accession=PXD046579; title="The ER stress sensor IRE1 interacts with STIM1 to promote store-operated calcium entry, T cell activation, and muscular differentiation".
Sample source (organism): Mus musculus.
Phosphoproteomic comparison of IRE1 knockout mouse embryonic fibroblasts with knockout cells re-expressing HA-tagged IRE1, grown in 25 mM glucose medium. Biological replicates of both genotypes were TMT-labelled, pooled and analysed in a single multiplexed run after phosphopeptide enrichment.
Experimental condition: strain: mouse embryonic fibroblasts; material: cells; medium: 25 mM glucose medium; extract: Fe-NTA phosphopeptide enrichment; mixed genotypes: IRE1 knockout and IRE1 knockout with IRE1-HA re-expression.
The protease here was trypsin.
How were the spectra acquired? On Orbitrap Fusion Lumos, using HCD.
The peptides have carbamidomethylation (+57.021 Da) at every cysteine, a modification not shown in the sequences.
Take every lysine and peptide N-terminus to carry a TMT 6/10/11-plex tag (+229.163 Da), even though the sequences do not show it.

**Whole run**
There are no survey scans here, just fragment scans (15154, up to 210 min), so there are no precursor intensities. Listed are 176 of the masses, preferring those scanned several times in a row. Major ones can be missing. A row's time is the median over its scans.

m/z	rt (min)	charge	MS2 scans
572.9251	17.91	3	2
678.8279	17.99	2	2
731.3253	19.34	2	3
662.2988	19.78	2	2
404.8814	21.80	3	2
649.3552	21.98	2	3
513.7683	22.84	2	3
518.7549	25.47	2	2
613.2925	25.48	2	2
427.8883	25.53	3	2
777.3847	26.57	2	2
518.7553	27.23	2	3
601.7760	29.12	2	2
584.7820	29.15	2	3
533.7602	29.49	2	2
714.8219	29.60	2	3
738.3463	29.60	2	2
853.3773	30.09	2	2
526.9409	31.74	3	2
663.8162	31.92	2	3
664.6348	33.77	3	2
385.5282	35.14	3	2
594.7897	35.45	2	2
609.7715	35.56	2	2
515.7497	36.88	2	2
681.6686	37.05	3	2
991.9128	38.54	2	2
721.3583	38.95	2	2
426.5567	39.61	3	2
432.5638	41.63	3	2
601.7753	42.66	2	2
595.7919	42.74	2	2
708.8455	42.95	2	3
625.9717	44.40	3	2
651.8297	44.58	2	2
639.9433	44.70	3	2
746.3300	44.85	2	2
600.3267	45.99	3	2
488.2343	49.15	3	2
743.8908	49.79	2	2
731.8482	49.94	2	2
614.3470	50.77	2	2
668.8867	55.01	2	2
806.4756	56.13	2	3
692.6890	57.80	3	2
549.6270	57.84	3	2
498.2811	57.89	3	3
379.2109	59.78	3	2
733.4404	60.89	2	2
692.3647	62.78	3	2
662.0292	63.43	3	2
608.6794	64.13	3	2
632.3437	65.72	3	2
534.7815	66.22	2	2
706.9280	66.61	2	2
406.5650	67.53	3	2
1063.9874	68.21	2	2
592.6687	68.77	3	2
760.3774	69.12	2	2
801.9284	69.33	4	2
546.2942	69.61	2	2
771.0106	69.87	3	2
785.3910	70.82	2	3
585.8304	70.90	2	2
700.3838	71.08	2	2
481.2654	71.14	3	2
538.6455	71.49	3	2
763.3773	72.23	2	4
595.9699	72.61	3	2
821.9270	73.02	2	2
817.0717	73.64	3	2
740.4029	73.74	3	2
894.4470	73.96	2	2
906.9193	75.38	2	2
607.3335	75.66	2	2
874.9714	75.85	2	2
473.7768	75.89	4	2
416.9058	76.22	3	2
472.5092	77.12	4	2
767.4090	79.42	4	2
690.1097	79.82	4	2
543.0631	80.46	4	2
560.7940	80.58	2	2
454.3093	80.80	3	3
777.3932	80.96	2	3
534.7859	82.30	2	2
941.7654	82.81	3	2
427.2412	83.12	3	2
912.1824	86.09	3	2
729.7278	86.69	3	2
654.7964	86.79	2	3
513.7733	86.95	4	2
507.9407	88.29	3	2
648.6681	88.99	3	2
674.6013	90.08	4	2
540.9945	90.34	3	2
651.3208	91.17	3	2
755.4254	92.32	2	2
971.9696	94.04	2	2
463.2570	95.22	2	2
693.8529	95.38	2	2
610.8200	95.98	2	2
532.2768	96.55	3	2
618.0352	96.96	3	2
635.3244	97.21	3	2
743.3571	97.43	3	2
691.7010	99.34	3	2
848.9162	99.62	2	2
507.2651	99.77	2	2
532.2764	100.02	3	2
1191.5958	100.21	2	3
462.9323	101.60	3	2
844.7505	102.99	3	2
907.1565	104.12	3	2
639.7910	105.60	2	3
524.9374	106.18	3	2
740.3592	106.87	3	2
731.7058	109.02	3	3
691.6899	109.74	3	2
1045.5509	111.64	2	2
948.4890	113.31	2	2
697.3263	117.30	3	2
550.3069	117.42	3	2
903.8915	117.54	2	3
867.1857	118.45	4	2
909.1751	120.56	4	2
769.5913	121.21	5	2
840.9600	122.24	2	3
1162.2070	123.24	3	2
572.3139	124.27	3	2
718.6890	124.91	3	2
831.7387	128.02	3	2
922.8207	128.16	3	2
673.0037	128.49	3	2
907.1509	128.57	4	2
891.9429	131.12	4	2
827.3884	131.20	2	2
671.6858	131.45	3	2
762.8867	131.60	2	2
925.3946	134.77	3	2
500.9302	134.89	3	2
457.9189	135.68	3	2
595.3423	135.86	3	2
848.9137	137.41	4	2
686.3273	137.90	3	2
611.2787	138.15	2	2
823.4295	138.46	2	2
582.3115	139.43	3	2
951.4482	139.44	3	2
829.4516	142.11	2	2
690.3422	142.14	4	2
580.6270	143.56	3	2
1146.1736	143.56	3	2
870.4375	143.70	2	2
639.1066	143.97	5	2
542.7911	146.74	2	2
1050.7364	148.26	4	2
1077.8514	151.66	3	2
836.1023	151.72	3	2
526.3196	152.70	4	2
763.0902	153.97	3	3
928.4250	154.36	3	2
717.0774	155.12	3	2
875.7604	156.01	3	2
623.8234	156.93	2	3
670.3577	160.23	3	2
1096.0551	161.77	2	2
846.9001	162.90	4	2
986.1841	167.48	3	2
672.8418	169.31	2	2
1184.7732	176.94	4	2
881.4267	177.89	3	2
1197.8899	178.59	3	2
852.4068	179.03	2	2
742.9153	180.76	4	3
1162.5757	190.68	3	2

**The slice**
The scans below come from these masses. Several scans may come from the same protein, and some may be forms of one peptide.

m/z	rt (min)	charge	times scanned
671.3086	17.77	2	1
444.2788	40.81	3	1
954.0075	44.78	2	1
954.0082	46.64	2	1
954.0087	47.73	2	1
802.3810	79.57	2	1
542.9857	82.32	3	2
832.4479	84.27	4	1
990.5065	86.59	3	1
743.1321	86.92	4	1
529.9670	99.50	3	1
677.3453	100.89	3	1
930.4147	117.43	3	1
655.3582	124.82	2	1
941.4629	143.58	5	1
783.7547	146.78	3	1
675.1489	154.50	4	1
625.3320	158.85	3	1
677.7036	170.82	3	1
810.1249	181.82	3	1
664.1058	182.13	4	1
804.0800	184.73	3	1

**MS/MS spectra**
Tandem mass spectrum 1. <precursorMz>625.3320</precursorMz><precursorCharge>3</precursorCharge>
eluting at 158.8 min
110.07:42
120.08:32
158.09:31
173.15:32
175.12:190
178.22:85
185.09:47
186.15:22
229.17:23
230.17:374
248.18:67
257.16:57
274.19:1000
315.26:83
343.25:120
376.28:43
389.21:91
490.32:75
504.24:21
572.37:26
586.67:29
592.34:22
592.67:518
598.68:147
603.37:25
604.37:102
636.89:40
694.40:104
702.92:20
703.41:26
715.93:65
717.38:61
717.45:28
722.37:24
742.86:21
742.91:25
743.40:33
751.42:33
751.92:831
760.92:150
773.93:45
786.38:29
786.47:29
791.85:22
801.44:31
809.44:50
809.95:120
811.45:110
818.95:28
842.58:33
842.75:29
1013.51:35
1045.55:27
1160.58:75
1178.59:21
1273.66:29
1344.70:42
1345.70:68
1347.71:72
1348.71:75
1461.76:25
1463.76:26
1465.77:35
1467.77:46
What each peak is: [(175.12, "y1 +R"), (274.19, "y2 +V"), (389.21, "y3 +D"), (504.24, "y4 +D"), (343.25, "b1 +L"), (490.32, "b2 +F"), (604.37, "b3 +N"), (717.45, "b4 +L"), (158.09, "y1-NH3"), (257.16, "y2-NH3"), (717.38, "y10-H3PO4^2"), (786.47, "b5-H3PO4"), (572.37, "b6-H3PO4^2"), (636.89, "b7-H3PO4^2"), (1467.77, "b8-H2O"), (694.40, "b8-H3PO4^2"), (751.92, "b9-H3PO4^2"), (315.26, "a1"), (592.67, "prec-H3PO4^3"), (120.08, "imm. F"), (230.17, "intact tag")]
Interpretation: LFNLS(+79.97)KEDDVR (almost certain)
Source protein: Small ribosomal subunit protein eS6 (Rps6, P62754)

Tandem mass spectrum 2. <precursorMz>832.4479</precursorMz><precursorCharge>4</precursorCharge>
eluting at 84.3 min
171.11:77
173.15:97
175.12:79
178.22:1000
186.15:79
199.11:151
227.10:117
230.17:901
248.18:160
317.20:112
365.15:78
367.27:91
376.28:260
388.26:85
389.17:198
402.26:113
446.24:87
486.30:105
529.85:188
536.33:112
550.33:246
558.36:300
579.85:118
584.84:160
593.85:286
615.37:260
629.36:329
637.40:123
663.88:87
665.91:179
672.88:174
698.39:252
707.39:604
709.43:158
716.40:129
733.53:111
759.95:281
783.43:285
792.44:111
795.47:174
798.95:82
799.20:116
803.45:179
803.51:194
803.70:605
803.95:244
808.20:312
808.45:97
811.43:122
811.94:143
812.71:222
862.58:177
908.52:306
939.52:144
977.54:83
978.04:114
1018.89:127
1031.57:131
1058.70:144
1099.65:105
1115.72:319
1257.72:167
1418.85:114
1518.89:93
What each peak is: [(376.28, "y1 +K"), (733.53, "y2 +K"), (367.27, "y2^2"), (862.58, "y3 +E"), (1058.70, "y5 +PV"), (529.85, "y5^2"), (1115.72, "y6 +G"), (558.36, "y6^2"), (637.40, "y8^2 +SA"), (665.91, "y9^2 +G"), (709.43, "y10^2 +S"), (1518.89, "y11 +T"), (759.95, "y11^2"), (795.47, "y12^2 +A"), (908.52, "y14^2 +PE"), (317.20, "b1 +S"), (446.24, "b2 +E"), (803.51, "b3 +K"), (402.26, "b3^2"), (486.30, "b5^2 +PA"), (1099.65, "b6 +Q"), (550.33, "b6^2"), (593.85, "b7^2 +S"), (1257.72, "b8 +A"), (629.36, "b8^2"), (672.88, "b9^2 +S"), (584.84, "b7-H2O^2"), (663.88, "b9-H2O^2"), (707.39, "b10-H3PO4^2"), (199.11, "internal-PE-CO"), (227.10, "internal-PE"), (389.17, "internal-EATS"), (230.17, "intact tag")]
Interpretation: SEKPAQSASS(+79.97)PEATSGSAGPVEKK (highly likely); SEKPAQSAS(+79.97)SPEATSGSAGPVEKK (less likely)
Localization is not certain.
Source protein: Histone-lysine N-methyltransferase NSD3 (Nsd3, Q6P2L6)

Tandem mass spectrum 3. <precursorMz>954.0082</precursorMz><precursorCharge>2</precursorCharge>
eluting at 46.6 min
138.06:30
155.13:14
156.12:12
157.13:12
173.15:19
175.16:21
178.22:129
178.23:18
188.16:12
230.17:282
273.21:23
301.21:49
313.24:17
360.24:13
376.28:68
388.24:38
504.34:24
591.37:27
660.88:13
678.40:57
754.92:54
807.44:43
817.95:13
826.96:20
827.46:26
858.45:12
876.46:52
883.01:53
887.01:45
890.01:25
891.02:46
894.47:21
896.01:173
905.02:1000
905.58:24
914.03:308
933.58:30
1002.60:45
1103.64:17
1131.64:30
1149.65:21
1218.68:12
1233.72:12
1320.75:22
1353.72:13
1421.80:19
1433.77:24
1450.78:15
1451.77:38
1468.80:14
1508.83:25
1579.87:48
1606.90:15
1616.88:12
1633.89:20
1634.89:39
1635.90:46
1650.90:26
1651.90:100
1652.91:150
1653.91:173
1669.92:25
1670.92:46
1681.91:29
What each peak is: [(376.28, "y1 +K"), (504.34, "y2 +Q"), (591.37, "y3 +S"), (678.40, "y4 +S"), (807.44, "y5 +E"), (301.21, "b1 +A"), (388.24, "b2 +S"), (933.58, "b5 +TSK"), (876.46, "y6-H3PO4"), (1233.72, "y7-H3PO4"), (1320.75, "y8-H3PO4"), (660.88, "y8-H3PO4^2"), (1421.80, "y9-H3PO4"), (1508.83, "y10-H3PO4"), (754.92, "y10-H3PO4^2"), (1002.60, "b6-H3PO4"), (1131.64, "b7-H3PO4"), (1218.68, "b8-H3PO4"), (1433.77, "b10-H3PO4"), (273.21, "a1"), (360.24, "a2"), (905.58, "a5"), (905.02, "prec-H3PO4^2"), (230.17, "intact tag")]
Interpretation: ASTSKS(+79.97)ESSQK (almost certain)
Source protein: Small ribosomal subunit protein eS6 (Rps6, P62754)

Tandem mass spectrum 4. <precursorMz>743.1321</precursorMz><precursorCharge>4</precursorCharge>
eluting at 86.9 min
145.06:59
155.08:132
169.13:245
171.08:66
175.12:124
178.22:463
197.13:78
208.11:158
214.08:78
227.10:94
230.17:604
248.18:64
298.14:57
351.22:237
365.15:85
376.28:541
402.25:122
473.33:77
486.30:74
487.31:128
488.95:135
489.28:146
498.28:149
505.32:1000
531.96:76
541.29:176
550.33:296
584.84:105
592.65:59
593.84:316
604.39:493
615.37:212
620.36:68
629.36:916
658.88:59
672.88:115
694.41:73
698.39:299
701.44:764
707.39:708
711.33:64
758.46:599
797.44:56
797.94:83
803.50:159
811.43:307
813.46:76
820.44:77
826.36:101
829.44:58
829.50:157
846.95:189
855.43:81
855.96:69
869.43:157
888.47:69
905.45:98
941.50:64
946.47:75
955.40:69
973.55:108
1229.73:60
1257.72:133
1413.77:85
Relative to scan 2, the neutral mass is about 357.26 Da lighter. Shared peaks include scan 2's b3^2, b5^2, b6^2, b7^2, b8, b8^2, b9^2 and y1. Moved by the same mass, divided by the ion's charge: that scan's y3 to 505.32 (y2 here), y5 to 701.44 (y4 here), y5^2 to 351.22 (y4^2 here), y6 to 758.46 (y5 here).
What each peak is: [(376.28, "y1 +K"), (505.32, "y2 +E"), (604.39, "y3 +V"), (701.44, "y4 +P"), (351.22, "y4^2"), (758.46, "y5 +G"), (829.50, "y6 +A"), (973.55, "y8 +GS"), (803.50, "b3 +SEK"), (402.25, "b3^2"), (486.30, "b5^2 +PA"), (550.33, "b6^2 +Q"), (593.84, "b7^2 +S"), (1257.72, "b8 +A"), (629.36, "b8^2"), (672.88, "b9^2 +S"), (869.43, "b12^2 +S(+79.97)PE"), (487.31, "y2-H2O"), (584.84, "b7-H2O^2"), (620.36, "b8-H2O^2"), (1413.77, "b10-H3PO4"), (707.39, "b10-H3PO4^2"), (820.44, "b12-H3PO4^2"), (855.96, "b13-H3PO4^2"), (946.47, "b14-H2O^2"), (1229.73, "a8"), (145.06, "internal-SG"), (155.08, "internal-GP"), (169.13, "internal-PV-CO"), (197.13, "internal-PV"), (227.10, "internal-PE"), (298.14, "internal-PEA"), (230.17, "intact tag")]
Interpretation: SEKPAQSASS(+79.97)PEATSGSAGPVEK (highly likely)
Source protein: Histone-lysine N-methyltransferase NSD3 (Nsd3, Q6P2L6)

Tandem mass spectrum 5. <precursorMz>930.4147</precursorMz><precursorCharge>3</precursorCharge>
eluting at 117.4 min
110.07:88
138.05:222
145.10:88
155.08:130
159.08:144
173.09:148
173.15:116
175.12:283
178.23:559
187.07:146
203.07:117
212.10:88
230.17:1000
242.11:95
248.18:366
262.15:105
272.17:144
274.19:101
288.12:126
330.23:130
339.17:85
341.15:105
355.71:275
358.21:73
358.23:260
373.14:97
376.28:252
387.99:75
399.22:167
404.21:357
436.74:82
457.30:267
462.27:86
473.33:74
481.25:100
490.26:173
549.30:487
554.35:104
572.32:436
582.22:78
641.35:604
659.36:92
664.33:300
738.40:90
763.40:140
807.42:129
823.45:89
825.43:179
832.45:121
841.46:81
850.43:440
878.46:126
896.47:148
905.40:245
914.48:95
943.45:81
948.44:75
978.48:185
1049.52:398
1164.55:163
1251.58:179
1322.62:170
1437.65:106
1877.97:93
What each peak is: [(175.12, "y1 +R"), (262.15, "y2 +S"), (462.27, "y4 +SL"), (549.30, "y5 +S"), (664.33, "y6 +D"), (763.40, "y7 +V"), (850.43, "y8 +S"), (978.48, "y9 +Q"), (1049.52, "y10 +A"), (1164.55, "y11 +D"), (1251.58, "y12 +S"), (1322.62, "y13 +A"), (1437.65, "y14 +D"), (358.23, "b1 +Q"), (457.30, "b2 +V"), (572.32, "b3 +D"), (358.21, "y3-NH3"), (641.35, "b4-H3PO4"), (738.40, "b5-H3PO4"), (825.43, "b6-H3PO4"), (905.40, "b6-H2O"), (896.47, "b7-H3PO4"), (330.23, "a1"), (145.10, "internal-AT-CO"), (155.08, "internal-AT-H2O"), (159.08, "internal-SA"), (173.09, "internal-AT"), (187.07, "internal-AD"), (203.07, "internal-SD"), (288.12, "internal-TAD"), (373.14, "internal-ADAD"), (230.17, "intact tag")]
Interpretation: QVDS(+79.97)PSATADADASDAQSVDSSLSR (about even); QVDSPSAT(+79.97)ADADASDAQSVDSSLSR (less likely); QVDSPS(+79.97)ATADADASDAQSVDSSLSR (less likely)
Localization is not certain.
Source protein: Histone-lysine N-methyltransferase NSD3 (Nsd3, Q6P2L6)

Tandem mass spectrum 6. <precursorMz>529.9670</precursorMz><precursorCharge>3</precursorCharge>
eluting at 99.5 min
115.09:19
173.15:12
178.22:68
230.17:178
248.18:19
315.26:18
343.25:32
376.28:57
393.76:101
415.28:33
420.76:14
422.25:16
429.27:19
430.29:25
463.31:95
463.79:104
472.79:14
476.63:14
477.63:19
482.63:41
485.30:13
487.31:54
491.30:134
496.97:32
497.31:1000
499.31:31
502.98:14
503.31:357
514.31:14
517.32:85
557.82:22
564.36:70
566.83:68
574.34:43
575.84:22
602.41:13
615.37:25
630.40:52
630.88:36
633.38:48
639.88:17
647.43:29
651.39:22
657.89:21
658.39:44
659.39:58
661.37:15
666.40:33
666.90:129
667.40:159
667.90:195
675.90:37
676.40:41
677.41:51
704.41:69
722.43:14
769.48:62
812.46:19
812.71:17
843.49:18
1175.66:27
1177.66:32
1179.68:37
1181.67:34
What each peak is: [(376.28, "y1 +K"), (463.31, "y2 +S"), (564.36, "y3 +T"), (343.25, "b1 +L"), (430.29, "b2 +S"), (517.32, "b3 +S"), (630.40, "b4 +L"), (393.76, "b5^2 +R"), (429.27, "b6^2 +A"), (633.38, "y4-H3PO4"), (704.41, "y5-H3PO4"), (487.31, "y7-H3PO4^2"), (574.34, "y9-H3PO4^2"), (499.31, "b3-H2O"), (769.48, "b5-NH3"), (420.76, "b6-NH3^2"), (463.79, "b7-H3PO4^2"), (514.31, "b8-H3PO4^2"), (557.82, "b9-H3PO4^2"), (315.26, "a1"), (602.41, "a4"), (497.31, "prec-H3PO4^3"), (230.17, "intact tag")]
Interpretation: LSSLRAS(+79.97)TSK (almost certain)
Source protein: Small ribosomal subunit protein eS6 (Rps6, P62754)

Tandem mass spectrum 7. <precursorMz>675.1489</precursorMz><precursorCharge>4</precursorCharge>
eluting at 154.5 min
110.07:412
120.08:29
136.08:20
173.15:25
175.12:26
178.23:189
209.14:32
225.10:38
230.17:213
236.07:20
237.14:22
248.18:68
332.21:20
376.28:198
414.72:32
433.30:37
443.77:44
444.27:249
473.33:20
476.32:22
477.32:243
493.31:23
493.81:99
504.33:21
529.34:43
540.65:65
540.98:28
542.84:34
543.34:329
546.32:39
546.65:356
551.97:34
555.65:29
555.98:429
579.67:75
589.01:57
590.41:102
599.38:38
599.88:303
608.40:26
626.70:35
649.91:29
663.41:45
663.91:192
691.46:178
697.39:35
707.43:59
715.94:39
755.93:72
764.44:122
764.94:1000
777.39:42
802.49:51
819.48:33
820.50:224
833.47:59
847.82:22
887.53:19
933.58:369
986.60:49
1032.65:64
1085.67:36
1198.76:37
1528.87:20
What each peak is: [(376.28, "y1 +K"), (477.32, "y2 +T"), (590.41, "y3 +L"), (691.46, "y4 +T"), (820.50, "y5 +E"), (933.58, "y6 +I"), (1032.65, "y7 +V"), (887.53, "b4"), (444.27, "b4^2"), (986.60, "b5 +V"), (493.81, "b5^2"), (1085.67, "b6 +V"), (543.34, "b6^2"), (1198.76, "b7 +L"), (599.88, "b7^2"), (663.91, "b8^2 +Q"), (707.43, "b9^2 +S"), (1528.87, "b10 +D"), (764.94, "b10^2"), (833.47, "b11^2 +H"), (555.98, "b11^3"), (589.01, "b12^3 +V"), (626.70, "b13^3 +I"), (802.49, "y5-H2O"), (755.93, "b10-H2O^2"), (209.14, "internal-HV-CO"), (237.14, "internal-HV"), (110.07, "imm. H"), (230.17, "intact tag")]
Interpretation: QKGDVVLQSDHVIETLTK (almost certain)
Source protein: Unconventional myosin-Ic (Myo1c, Q9WTI7)

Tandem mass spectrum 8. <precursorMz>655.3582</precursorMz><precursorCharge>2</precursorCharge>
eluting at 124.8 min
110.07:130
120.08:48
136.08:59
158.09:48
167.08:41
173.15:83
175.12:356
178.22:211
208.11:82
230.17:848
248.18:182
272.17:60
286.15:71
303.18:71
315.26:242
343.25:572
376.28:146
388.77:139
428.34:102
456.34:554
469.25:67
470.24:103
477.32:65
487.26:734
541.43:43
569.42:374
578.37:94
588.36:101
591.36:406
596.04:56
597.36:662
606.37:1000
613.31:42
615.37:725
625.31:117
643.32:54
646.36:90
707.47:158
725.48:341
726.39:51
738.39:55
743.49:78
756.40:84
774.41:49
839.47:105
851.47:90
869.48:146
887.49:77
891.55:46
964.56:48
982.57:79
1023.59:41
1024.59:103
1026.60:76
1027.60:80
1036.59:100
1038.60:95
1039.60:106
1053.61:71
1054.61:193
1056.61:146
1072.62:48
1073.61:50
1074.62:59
What each peak is: [(175.12, "y1 +R"), (303.18, "y2 +Q"), (487.26, "y4 +PS"), (343.25, "b1 +L"), (456.34, "b2 +I"), (569.42, "b3 +I"), (158.09, "y1-NH3"), (286.15, "y2-NH3"), (469.25, "y4-H2O"), (470.24, "y4-NH3"), (643.32, "y6-H3PO4"), (756.40, "y7-H3PO4"), (869.48, "y8-H3PO4"), (725.48, "b5-H3PO4"), (315.26, "a1"), (428.34, "a2"), (541.43, "a3"), (606.37, "prec-H3PO4^2"), (646.36, "prec-H2O^2"), (230.17, "intact tag")]
Interpretation: LIISS(+79.97)PSQR (highly likely)
Source protein: Histone-lysine N-methyltransferase NSD3 (Nsd3, Q6P2L6)

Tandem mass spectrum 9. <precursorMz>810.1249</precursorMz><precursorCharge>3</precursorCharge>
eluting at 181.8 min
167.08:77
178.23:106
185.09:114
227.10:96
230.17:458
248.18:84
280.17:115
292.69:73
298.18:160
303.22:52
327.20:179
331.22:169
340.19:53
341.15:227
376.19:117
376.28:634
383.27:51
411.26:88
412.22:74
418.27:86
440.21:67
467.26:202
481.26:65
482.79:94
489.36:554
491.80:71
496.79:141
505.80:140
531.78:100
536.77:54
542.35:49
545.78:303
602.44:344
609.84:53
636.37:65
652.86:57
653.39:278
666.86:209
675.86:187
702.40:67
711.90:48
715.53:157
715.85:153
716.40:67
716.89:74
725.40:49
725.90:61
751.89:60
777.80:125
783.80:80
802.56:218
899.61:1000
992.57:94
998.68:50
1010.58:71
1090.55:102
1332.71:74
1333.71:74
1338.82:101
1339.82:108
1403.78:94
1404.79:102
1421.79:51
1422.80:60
What each peak is: [(376.28, "y1 +K"), (489.36, "y2 +L"), (602.44, "y3 +L"), (715.53, "y4 +L"), (802.56, "y5 +S"), (899.61, "y6 +P"), (998.68, "y7 +V"), (1338.82, "y10 +PEN"), (331.22, "b1 +T"), (292.69, "b3^2 +PR"), (376.19, "b4^2 +S(+79.97)"), (481.26, "b6^2 +PL"), (1090.55, "b7 +E"), (545.78, "b7^2"), (715.85, "b10^2 +PEN"), (653.39, "b4-H3PO4"), (327.20, "b4-H3PO4^2"), (992.57, "b7-H3PO4"), (496.79, "b7-H3PO4^2"), (536.77, "b7-H2O^2"), (609.84, "b9-H3PO4^2"), (1332.71, "b10-H3PO4"), (666.86, "b10-H3PO4^2"), (716.40, "b11-H3PO4^2"), (303.22, "a1"), (167.08, "internal-PS-H2O"), (185.09, "internal-PS"), (227.10, "internal-EP"), (280.17, "internal-PSL-H2O"), (298.18, "internal-PSL"), (340.19, "internal-PLE"), (341.15, "internal-PEN"), (411.26, "internal-PSLL"), (440.21, "internal-PENV"), (230.17, "intact tag"), (716.89, "b11-H3PO4^2 iso1"), (1333.71, "b10-H3PO4 iso1"), (1339.82, "y10 iso1")]
Interpretation: TPRS(+79.97)PLEPENVPSLLLK (almost certain)
Source protein: Terminal uridylyltransferase 4 (Tut4, B2RX14)

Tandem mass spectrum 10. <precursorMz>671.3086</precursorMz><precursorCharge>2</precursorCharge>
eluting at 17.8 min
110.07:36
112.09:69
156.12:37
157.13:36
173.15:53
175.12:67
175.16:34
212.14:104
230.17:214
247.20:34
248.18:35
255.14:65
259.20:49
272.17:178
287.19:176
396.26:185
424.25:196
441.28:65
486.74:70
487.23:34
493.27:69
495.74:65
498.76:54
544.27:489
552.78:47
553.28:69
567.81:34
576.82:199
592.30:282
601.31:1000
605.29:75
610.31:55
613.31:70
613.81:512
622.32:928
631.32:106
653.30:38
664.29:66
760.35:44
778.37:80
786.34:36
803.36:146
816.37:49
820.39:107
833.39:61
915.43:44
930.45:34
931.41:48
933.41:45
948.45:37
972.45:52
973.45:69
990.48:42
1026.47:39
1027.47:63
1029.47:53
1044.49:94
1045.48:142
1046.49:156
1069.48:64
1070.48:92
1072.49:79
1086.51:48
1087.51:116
What each peak is: [(175.12, "y1 +R"), (272.17, "y2 +P"), (287.19, "b1 +G"), (424.25, "b2 +H"), (255.14, "y2-NH3"), (820.39, "y6-H3PO4"), (493.27, "b3-H3PO4"), (653.30, "b4-H3PO4"), (816.37, "b5-H3PO4"), (972.45, "b6-H3PO4"), (486.74, "b6-H3PO4^2"), (259.20, "a1"), (396.26, "a2"), (622.32, "prec-H3PO4^2"), (110.07, "imm. H"), (112.09, "imm. R-NH3"), (230.17, "intact tag")]
Interpretation: GHS(+79.97)CYRPR (almost certain)
Source protein: Small ribosomal subunit protein eS6 (Rps6, P62754)

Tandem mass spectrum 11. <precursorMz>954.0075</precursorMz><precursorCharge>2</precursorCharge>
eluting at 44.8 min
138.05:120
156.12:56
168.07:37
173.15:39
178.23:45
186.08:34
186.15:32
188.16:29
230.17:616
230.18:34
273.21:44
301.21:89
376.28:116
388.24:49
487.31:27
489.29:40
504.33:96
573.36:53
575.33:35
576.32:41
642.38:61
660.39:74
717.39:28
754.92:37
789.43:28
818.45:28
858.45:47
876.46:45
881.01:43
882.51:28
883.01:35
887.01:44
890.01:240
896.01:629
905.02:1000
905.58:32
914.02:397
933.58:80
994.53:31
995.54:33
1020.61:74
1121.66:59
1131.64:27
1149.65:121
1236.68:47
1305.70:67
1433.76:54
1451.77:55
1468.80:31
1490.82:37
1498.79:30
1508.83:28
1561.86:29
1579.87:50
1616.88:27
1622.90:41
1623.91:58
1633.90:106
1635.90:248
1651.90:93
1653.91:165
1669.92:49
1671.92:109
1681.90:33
The same precursor as scan 3, but 2 min earlier. A modification may sit on another residue here, which would move the fragments between the two sites. Shared peaks include that scan's b1, b2, b5, y1 and y2.
What each peak is: [(376.28, "y1 +K"), (504.33, "y2 +Q"), (301.21, "b1 +A"), (388.24, "b2 +S"), (489.29, "b3 +T"), (576.32, "b4 +S"), (933.58, "b5 +K"), (1020.61, "b6 +S"), (1149.65, "b7 +E"), (575.33, "b7^2"), (1236.68, "b8 +S"), (487.31, "y2-NH3"), (573.36, "y3-H3PO4"), (660.39, "y4-H3PO4"), (789.43, "y5-H3PO4"), (876.46, "y6-H3PO4"), (1508.83, "y10-H3PO4"), (754.92, "y10-H3PO4^2"), (1131.64, "b7-H2O"), (1305.70, "b9-H3PO4"), (1433.76, "b10-H3PO4"), (717.39, "b10-H3PO4^2"), (273.21, "a1"), (905.58, "a5"), (1121.66, "a7"), (905.02, "prec-H3PO4^2"), (230.17, "intact tag")]
Interpretation: ASTSKSESS(+79.97)QK (almost certain)
Source protein: Small ribosomal subunit protein eS6 (Rps6, P62754)

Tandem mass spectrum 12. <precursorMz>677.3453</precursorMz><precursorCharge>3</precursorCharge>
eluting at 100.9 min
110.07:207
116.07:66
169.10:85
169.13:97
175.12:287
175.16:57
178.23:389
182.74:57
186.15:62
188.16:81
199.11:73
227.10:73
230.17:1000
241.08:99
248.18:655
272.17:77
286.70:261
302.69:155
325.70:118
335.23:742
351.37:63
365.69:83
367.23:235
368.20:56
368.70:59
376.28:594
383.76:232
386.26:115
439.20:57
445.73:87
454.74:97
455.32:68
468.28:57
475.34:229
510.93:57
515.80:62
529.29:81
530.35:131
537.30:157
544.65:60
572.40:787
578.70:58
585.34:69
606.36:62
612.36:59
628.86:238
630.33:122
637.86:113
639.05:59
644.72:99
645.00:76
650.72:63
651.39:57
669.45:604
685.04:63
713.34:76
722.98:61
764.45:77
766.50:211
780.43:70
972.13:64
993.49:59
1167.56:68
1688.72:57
What each peak is: [(376.28, "y1 +K"), (475.34, "y2 +V"), (572.40, "y3 +P"), (286.70, "y3^2"), (669.45, "y4 +P"), (335.23, "y4^2"), (766.50, "y5 +P"), (383.76, "y5^2"), (367.23, "b1 +H"), (468.28, "b2 +T"), (439.20, "b5^2 +S(+79.97)LE"), (537.30, "b3-H3PO4"), (325.70, "b4-H3PO4^2"), (454.74, "b6-H3PO4^2"), (199.11, "internal-EP-CO"), (227.10, "internal-EP"), (110.07, "imm. H"), (230.17, "intact tag")]
Interpretation: HTS(+79.97)LEEEEPPPVK (highly likely)
Source protein: Histone-lysine N-methyltransferase NSD3 (Nsd3, Q6P2L6)

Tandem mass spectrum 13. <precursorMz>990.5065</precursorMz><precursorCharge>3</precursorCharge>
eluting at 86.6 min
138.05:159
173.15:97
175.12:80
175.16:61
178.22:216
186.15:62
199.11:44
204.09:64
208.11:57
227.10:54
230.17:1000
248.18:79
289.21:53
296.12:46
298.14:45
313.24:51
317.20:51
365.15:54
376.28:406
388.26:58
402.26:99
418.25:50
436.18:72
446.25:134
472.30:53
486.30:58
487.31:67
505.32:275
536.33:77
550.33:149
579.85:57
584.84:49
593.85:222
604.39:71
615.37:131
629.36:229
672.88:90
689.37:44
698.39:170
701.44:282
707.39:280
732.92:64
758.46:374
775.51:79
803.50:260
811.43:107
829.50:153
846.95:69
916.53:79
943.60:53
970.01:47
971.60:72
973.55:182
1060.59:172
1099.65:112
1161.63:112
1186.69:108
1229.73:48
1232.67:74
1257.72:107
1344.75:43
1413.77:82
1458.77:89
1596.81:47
The same neutral mass as scan 4, at another charge and at about the same time. Shared peaks include scan 4's b9^2, y1, y2, y3, y4, y5, y6 and y8.
What each peak is: [(376.28, "y1 +K"), (505.32, "y2 +E"), (604.39, "y3 +V"), (701.44, "y4 +P"), (758.46, "y5 +G"), (829.50, "y6 +A"), (916.53, "y7 +S"), (973.55, "y8 +G"), (1060.59, "y9 +S"), (1161.63, "y10 +T"), (1232.67, "y11 +A"), (1458.77, "y13 +PE"), (317.20, "b1 +S"), (446.25, "b2 +E"), (803.50, "b3 +K"), (402.26, "b3^2"), (971.60, "b5 +PA"), (486.30, "b5^2"), (1099.65, "b6 +Q"), (550.33, "b6^2"), (1186.69, "b7 +S"), (593.85, "b7^2"), (1257.72, "b8 +A"), (629.36, "b8^2"), (1344.75, "b9 +S"), (672.88, "b9^2"), (487.31, "y2-H2O"), (584.84, "b7-H2O^2"), (1413.77, "b10-H3PO4"), (707.39, "b10-H3PO4^2"), (289.21, "a1"), (418.25, "a2"), (775.51, "a3"), (943.60, "a5"), (1229.73, "a8"), (199.11, "internal-PE-CO"), (227.10, "internal-PE"), (298.14, "internal-PEA"), (230.17, "intact tag")]
Interpretation: SEKPAQSASS(+79.97)PEATSGSAGPVEK (almost certain)
Source protein: Histone-lysine N-methyltransferase NSD3 (Nsd3, Q6P2L6)

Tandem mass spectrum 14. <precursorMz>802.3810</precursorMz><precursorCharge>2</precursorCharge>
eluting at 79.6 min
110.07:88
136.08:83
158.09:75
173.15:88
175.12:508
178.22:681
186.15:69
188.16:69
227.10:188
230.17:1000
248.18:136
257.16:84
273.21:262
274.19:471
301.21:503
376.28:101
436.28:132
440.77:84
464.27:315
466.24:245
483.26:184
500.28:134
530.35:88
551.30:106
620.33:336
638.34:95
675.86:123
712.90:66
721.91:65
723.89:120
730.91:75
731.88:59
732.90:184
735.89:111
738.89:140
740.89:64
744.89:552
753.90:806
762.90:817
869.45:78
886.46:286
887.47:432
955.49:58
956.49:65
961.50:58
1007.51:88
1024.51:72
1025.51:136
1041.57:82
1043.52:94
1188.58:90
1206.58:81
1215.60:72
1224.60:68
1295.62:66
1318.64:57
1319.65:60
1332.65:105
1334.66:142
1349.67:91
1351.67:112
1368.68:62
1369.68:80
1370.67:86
What each peak is: [(175.12, "y1 +R"), (274.19, "y2 +V"), (500.28, "y4 +PE"), (886.46, "y8"), (301.21, "b1 +A"), (464.27, "b2 +Y"), (551.30, "b3 +S"), (158.09, "y1-NH3"), (257.16, "y2-NH3"), (483.26, "y4-NH3"), (955.49, "y9-H3PO4"), (620.33, "b4-H3PO4"), (273.21, "a1"), (436.28, "a2"), (136.08, "imm. Y"), (230.17, "intact tag"), (956.49, "y9-H3PO4 iso1")]
Interpretation: AYSS(+79.97)PSTTPEVR (highly likely)
Source protein: Protein Smaug homolog 1 (Samd4a, Q8CBY1)

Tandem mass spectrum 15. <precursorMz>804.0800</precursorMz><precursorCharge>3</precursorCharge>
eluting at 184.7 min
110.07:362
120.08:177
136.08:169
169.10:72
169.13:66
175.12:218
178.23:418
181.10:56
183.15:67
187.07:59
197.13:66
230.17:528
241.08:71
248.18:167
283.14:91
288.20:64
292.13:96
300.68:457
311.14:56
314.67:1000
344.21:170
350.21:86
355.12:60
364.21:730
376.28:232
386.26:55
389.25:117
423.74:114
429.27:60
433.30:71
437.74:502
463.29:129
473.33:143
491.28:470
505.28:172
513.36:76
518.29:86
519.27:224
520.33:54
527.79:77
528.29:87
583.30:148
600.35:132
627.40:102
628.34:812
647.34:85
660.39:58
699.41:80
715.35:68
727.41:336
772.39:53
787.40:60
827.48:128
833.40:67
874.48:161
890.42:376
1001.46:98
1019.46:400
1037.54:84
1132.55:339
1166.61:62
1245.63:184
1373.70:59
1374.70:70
What each peak is: [(175.12, "y1 +R"), (288.20, "y2 +L"), (389.25, "y3 +T"), (518.29, "y4 +E"), (647.34, "y5 +E"), (833.40, "y7 +GE"), (890.42, "y8 +G"), (1019.46, "y9 +E"), (1132.55, "y10 +L"), (1245.63, "y11 +L"), (1373.70, "y12 +Q"), (344.21, "b1 +N"), (491.28, "b2 +F"), (628.34, "b3 +H"), (314.67, "b3^2"), (727.41, "b4 +V"), (364.21, "b4^2"), (874.48, "b5 +F"), (437.74, "b5^2"), (1037.54, "b6 +Y"), (519.27, "b6^2"), (583.30, "b7^2 +Q"), (1001.46, "y9-H2O"), (463.29, "a2"), (600.35, "a3"), (699.41, "a4"), (187.07, "internal-EG"), (283.14, "internal-FY-CO"), (292.13, "internal-YQ"), (311.14, "internal-FY"), (110.07, "imm. H"), (120.08, "imm. F"), (136.08, "imm. Y"), (230.17, "intact tag"), (1374.70, "y12 iso1")]
Interpretation: NFHVFYQLLEGGEEETLR (almost certain)
Source protein: Unconventional myosin-Ic (Myo1c, Q9WTI7)

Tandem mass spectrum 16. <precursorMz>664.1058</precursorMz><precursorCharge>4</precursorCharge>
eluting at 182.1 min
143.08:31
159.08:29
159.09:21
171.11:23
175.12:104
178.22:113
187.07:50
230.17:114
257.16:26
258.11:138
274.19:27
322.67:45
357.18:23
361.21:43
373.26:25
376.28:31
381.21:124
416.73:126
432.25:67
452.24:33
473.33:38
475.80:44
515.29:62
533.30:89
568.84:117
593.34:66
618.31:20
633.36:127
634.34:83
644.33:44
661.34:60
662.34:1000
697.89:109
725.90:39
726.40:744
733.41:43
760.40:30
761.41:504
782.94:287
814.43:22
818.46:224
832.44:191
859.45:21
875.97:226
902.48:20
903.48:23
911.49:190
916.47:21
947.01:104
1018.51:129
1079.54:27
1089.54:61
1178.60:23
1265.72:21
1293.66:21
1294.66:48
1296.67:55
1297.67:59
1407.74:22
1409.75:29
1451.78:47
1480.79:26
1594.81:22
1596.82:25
What each peak is: [(175.12, "y1 +R"), (274.19, "y2 +V"), (373.26, "y3 +V"), (593.34, "y5 +GY"), (475.80, "y6^2 +K"), (568.84, "y7^2 +W"), (1265.72, "y8 +E"), (633.36, "y8^2"), (697.89, "y9^2 +E"), (1451.78, "y10 +G"), (726.40, "y10^2"), (782.94, "y11^2 +L"), (818.46, "y12^2 +A"), (875.97, "y13^2 +D"), (911.49, "y14^2 +A"), (947.01, "y15^2 +A"), (361.21, "b1 +M"), (432.25, "b2 +A"), (533.30, "b3 +T"), (662.34, "b4 +E"), (761.41, "b5 +V"), (832.44, "b6 +A"), (903.48, "b7 +A"), (1018.51, "b8 +D"), (1089.54, "b9 +A"), (257.16, "y2-NH3"), (902.48, "y14-H2O^2"), (515.29, "b3-H2O"), (644.33, "b4-H2O"), (814.43, "b6-H2O"), (634.34, "a4"), (733.41, "a5"), (143.08, "internal-AA"), (159.08, "internal-AD-CO"), (171.11, "internal-VA"), (187.07, "internal-AD"), (258.11, "internal-AAD"), (357.18, "internal-VAAD"), (159.09, "imm. W"), (230.17, "intact tag")]
Interpretation: MATEVAADALGEEWKGYVVR (almost certain)
Source protein: Small ribosomal subunit protein eS6 (Rps6, P62754)

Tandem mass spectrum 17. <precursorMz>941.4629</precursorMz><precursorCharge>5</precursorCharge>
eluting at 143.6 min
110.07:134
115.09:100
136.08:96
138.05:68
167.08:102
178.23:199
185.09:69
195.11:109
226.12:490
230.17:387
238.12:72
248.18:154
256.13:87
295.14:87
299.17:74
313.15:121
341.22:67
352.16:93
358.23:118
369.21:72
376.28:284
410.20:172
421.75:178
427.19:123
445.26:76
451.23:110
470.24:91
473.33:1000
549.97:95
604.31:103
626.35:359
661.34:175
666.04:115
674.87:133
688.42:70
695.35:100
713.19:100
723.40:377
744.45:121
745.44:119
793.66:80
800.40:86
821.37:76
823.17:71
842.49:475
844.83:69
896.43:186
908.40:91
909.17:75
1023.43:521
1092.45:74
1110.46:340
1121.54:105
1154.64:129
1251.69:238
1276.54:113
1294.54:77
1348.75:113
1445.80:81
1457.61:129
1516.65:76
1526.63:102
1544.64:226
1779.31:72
What each peak is: [(376.28, "y1 +K"), (473.33, "y2 +P"), (688.42, "y4 +SQ"), (745.44, "y5 +G"), (842.49, "y6 +P"), (421.75, "y6^2"), (1154.64, "y9 +PSQ"), (1251.69, "y10 +P"), (626.35, "y10^2"), (1348.75, "y11 +P"), (674.87, "y11^2"), (1445.80, "y12 +P"), (723.40, "y12^2"), (358.23, "b1 +Q"), (445.26, "b2 +S"), (661.34, "b4 +SE"), (821.37, "b5 +C"), (908.40, "b6 +S"), (1023.43, "b7 +D"), (1110.46, "b8 +S"), (1294.54, "b10 +PS"), (1457.61, "b11 +Y"), (1544.64, "b12 +S"), (1092.45, "b8-H2O"), (1276.54, "b10-H2O"), (1526.63, "b12-H2O"), (1516.65, "a12"), (167.08, "internal-SP-H2O"), (185.09, "internal-SP"), (195.11, "internal-PP"), (226.12, "internal-PQ"), (238.12, "internal-PSA-H2O"), (256.13, "internal-PSA"), (295.14, "internal-SPQ-H2O"), (313.15, "internal-SPQ"), (369.21, "internal-PSAL"), (410.20, "internal-SPQP"), (427.19, "internal-PQNS"), (451.23, "internal-PQPQ"), (470.24, "internal-PQPF"), (604.31, "internal-PPPPSQ"), (695.35, "internal-PQPQPF"), (136.08, "imm. Y"), (230.17, "intact tag")]
Interpretation: QSSECSDSPSYSPQPQPFPQNSPQPSALPPPPSQPGSQPK (highly likely)
Source protein: Terminal uridylyltransferase 4 (Tut4, B2RX14)

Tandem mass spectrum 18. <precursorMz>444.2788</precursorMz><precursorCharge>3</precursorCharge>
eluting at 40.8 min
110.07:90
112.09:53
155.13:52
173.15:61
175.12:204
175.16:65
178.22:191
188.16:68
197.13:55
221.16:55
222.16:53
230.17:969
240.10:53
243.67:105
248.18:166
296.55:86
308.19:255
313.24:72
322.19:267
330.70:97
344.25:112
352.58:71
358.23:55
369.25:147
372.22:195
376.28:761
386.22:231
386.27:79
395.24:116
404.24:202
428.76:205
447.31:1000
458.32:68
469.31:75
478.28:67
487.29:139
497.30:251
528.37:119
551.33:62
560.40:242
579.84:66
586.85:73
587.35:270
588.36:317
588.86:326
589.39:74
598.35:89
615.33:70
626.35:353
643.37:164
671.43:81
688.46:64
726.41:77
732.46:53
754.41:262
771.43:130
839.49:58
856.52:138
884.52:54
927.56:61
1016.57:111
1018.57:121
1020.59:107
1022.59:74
What each peak is: [(376.28, "y1 +K"), (447.31, "y2 +A"), (560.40, "y3 +I"), (688.46, "y4 +Q"), (386.27, "b1 +R"), (643.37, "b3 +QE"), (322.19, "b3^2"), (771.43, "b4 +Q"), (386.22, "b4^2"), (884.52, "b5 +I"), (478.28, "b6^2 +A"), (671.43, "y4-NH3"), (497.30, "b2-NH3"), (626.35, "b3-NH3"), (754.41, "b4-NH3"), (856.52, "a5"), (112.09, "imm. R-NH3"), (230.17, "intact tag")]
Interpretation: RQEQIAK (almost certain)
Source protein: Small ribosomal subunit protein eS6 (Rps6, P62754)

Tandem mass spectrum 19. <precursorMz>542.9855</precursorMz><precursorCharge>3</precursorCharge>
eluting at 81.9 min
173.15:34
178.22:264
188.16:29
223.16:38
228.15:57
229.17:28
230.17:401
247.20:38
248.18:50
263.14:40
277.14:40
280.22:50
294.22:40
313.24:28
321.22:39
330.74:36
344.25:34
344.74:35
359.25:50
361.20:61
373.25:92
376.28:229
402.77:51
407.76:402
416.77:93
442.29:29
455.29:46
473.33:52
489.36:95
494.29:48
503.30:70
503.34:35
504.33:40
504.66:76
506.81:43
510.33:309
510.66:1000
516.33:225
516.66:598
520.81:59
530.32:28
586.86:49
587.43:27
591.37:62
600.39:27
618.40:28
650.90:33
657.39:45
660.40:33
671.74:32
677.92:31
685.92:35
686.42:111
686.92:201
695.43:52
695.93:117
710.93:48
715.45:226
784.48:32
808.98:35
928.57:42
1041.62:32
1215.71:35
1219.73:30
What each peak is: [(376.28, "y1 +K"), (489.36, "y2 +I"), (618.40, "y3 +E"), (715.45, "y4 +P"), (587.43, "b1 +K"), (294.22, "b1^2"), (344.74, "b2^2 +T"), (373.25, "b3^2 +G"), (600.39, "y3-H2O"), (784.48, "y5-H3PO4"), (407.76, "b4-H3PO4^2"), (520.81, "b6-H3PO4^2"), (510.33, "prec-H3PO4^3"), (230.17, "intact tag")]
Interpretation: KTGS(+79.97)PEIK (almost certain)
Source protein: Histone-lysine N-methyltransferase NSD3 (Nsd3, Q6P2L6)

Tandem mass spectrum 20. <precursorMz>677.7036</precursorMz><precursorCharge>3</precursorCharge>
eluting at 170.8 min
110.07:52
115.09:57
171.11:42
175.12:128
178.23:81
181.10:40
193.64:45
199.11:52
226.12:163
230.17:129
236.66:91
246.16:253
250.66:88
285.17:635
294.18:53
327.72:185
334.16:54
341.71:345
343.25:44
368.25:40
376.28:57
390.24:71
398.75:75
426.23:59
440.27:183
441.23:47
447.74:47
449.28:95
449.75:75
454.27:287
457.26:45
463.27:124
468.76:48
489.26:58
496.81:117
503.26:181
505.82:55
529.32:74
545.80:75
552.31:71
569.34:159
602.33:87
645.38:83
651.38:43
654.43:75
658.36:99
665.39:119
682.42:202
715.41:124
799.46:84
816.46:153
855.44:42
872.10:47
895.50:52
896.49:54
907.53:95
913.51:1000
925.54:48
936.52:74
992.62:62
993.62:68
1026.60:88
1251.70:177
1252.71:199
What each peak is: [(175.12, "y1 +R"), (246.16, "y2 +A"), (602.33, "y5 +NLE"), (715.41, "y6 +L"), (816.46, "y7 +T"), (913.51, "y8 +P"), (457.26, "y8^2"), (1026.60, "y9 +I"), (1251.70, "y11 +PQ"), (193.64, "b1^2 +R"), (250.66, "b2^2 +N"), (334.16, "b3^2 +S(+79.97)"), (503.26, "b6^2 +LPQ"), (895.50, "y8-H2O"), (896.49, "y8-NH3"), (569.34, "b3-H3PO4"), (285.17, "b3-H3PO4^2"), (682.42, "b4-H3PO4"), (341.71, "b4-H3PO4^2"), (390.24, "b5-H3PO4^2"), (907.53, "b6-H3PO4"), (454.27, "b6-H3PO4^2"), (171.11, "internal-PT-CO"), (181.10, "internal-PT-H2O"), (199.11, "internal-PT"), (226.12, "internal-PQ"), (426.23, "internal-PTLN"), (230.17, "intact tag"), (1252.71, "y11 iso1")]
Interpretation: RNS(+79.97)LPQIPTLNLEAR (almost certain)
Source protein: Protein-tyrosine kinase 2-beta (Ptk2b, Q9QVP9)

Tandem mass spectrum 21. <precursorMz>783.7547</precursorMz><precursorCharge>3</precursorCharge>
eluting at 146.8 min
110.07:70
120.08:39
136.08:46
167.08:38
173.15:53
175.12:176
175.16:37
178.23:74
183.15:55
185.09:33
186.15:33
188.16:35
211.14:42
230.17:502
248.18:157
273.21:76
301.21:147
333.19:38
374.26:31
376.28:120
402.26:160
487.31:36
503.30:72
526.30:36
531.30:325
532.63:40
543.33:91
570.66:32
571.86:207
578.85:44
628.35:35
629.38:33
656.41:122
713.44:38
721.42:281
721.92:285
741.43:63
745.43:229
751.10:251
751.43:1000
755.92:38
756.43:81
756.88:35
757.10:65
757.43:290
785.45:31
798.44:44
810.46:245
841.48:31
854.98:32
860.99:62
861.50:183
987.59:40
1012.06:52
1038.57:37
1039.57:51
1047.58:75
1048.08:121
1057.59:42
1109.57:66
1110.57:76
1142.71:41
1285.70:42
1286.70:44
What each peak is: [(175.12, "y1 +R"), (333.19, "y3 +AS"), (543.33, "y5 +PL"), (656.41, "y6 +L"), (785.45, "y7 +E"), (1142.71, "y8 +K"), (571.86, "y8^2"), (629.38, "y9^2 +D"), (721.42, "y11^2 +PS"), (301.21, "b1 +A"), (402.26, "b2 +T"), (531.30, "b3 +E"), (628.35, "b4 +P"), (741.43, "b5 +L"), (526.30, "y5-NH3"), (755.92, "y12-H3PO4^2"), (860.99, "y14-H3PO4^2"), (810.46, "b6-H3PO4"), (1109.57, "b9-H3PO4"), (798.44, "b11-H3PO4^2"), (854.98, "b12-H3PO4^2"), (273.21, "a1"), (374.26, "a2"), (503.30, "a3"), (713.44, "a5"), (751.10, "prec-H3PO4^3"), (230.17, "intact tag"), (721.92, "y11^2 iso1"), (1110.57, "b9-H3PO4 iso1")]
Interpretation: ATEPLS(+79.97)PSDKELPLASR (almost certain)
Source protein: ATP-dependent RNA helicase SUPV3L1, mitochondrial (Supv3l1, Q80YD1)

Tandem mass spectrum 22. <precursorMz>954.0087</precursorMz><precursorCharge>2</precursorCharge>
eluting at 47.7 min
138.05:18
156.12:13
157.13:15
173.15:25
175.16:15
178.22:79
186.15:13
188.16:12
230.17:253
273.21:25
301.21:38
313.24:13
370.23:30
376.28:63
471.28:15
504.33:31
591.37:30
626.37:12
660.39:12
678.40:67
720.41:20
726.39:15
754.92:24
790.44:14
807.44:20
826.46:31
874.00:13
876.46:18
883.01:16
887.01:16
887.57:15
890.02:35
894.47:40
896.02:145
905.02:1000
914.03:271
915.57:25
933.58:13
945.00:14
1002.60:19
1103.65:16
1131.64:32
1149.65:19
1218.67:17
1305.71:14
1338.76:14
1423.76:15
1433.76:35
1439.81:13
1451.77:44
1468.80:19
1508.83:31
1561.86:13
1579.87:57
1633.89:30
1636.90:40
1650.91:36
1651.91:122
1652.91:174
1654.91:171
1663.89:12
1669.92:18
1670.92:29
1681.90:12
The same precursor as scan 3. A modification may sit on another residue here, which would move the fragments between the two sites. The peaks in common include scan 3's b1, y1, y2, y3, y4 and y5.
What each peak is: [(376.28, "y1 +K"), (504.33, "y2 +Q"), (591.37, "y3 +S"), (678.40, "y4 +S"), (807.44, "y5 +E"), (894.47, "y6 +S"), (626.37, "y7^2 +K"), (1338.76, "y8 +S"), (1439.81, "y9 +T"), (720.41, "y9^2"), (301.21, "b1 +A"), (660.39, "y4-H2O"), (876.46, "y6-H2O"), (1508.83, "y10-H3PO4"), (754.92, "y10-H3PO4^2"), (370.23, "b2-H3PO4"), (471.28, "b3-H3PO4"), (915.57, "b5-H3PO4"), (1002.60, "b6-H3PO4"), (1131.64, "b7-H3PO4"), (1218.67, "b8-H3PO4"), (1305.71, "b9-H3PO4"), (1433.76, "b10-H3PO4"), (273.21, "a1"), (905.02, "prec-H3PO4^2"), (945.00, "prec-H2O^2"), (230.17, "intact tag")]
Interpretation: AS(+79.97)TSKSESSQK (almost certain)
Source protein: Small ribosomal subunit protein eS6 (Rps6, P62754)

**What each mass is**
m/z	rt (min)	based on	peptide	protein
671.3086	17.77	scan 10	GHS(+79.97)CYRPR	Rps6
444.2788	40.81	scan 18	RQEQIAK	Rps6
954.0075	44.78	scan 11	ASTSKSESS(+79.97)QK	Rps6
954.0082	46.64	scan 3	ASTSKS(+79.97)ESSQK	Rps6
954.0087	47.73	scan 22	AS(+79.97)TSKSESSQK	Rps6
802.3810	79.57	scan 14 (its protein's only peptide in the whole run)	AYSS(+79.97)PSTTPEVR	Samd4a (rests on one peptide)
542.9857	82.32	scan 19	KTGS(+79.97)PEIK	Nsd3
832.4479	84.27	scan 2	SEKPAQSASS(+79.97)PEATSGSAGPVEKK (site uncertain)	Nsd3
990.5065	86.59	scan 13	SEKPAQSASS(+79.97)PEATSGSAGPVEK	Nsd3
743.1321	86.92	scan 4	SEKPAQSASS(+79.97)PEATSGSAGPVEK	Nsd3
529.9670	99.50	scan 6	LSSLRAS(+79.97)TSK	Rps6
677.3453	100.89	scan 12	HTS(+79.97)LEEEEPPPVK	Nsd3
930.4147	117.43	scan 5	QVDS(+79.97)PSATADADASDAQSVDSSLSR (site uncertain)	Nsd3
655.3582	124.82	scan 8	LIISS(+79.97)PSQR	Nsd3
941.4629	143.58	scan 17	QSSECSDSPSYSPQPQPFPQNSPQPSALPPPPSQPGSQPK	Tut4
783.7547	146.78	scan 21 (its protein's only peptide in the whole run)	ATEPLS(+79.97)PSDKELPLASR	Supv3l1 (rests on one peptide)
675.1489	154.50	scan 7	QKGDVVLQSDHVIETLTK	Myo1c
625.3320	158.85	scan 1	LFNLS(+79.97)KEDDVR	Rps6
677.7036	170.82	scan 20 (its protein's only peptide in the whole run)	RNS(+79.97)LPQIPTLNLEAR	Ptk2b (rests on one peptide)
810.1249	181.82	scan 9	TPRS(+79.97)PLEPENVPSLLLK	Tut4
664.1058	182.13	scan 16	MATEVAADALGEEWKGYVVR	Rps6
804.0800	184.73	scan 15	NFHVFYQLLEGGEEETLR	Myo1c

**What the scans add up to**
- Scans 1, 3, 6, 10, 11, 16, 18 and 22: 6 peptides of Small ribosomal subunit protein eS6 (Rps6, P62754). These scans cover residues 32-51, 80-87, 144-154, 224-230 and 234-249 of its 249 residues.
- Scans 2, 4, 5, 8, 12, 13 and 19: 6 peptides of Histone-lysine N-methyltransferase NSD3 (Nsd3, Q6P2L6). These scans cover residues 147-154, 455-467, 543-575 and 668-692 of its 1439 residues.
- Scans 7 and 15: 2 peptides of Unconventional myosin-Ic (Myo1c, Q9WTI7). These scans cover residues 236-253 and 988-1005 of its 1063 residues.
- Scans 9 and 17: 2 peptides of Terminal uridylyltransferase 4 (Tut4, B2RX14). These scans cover residues 173-189 and 1417-1456 of its 1644 residues.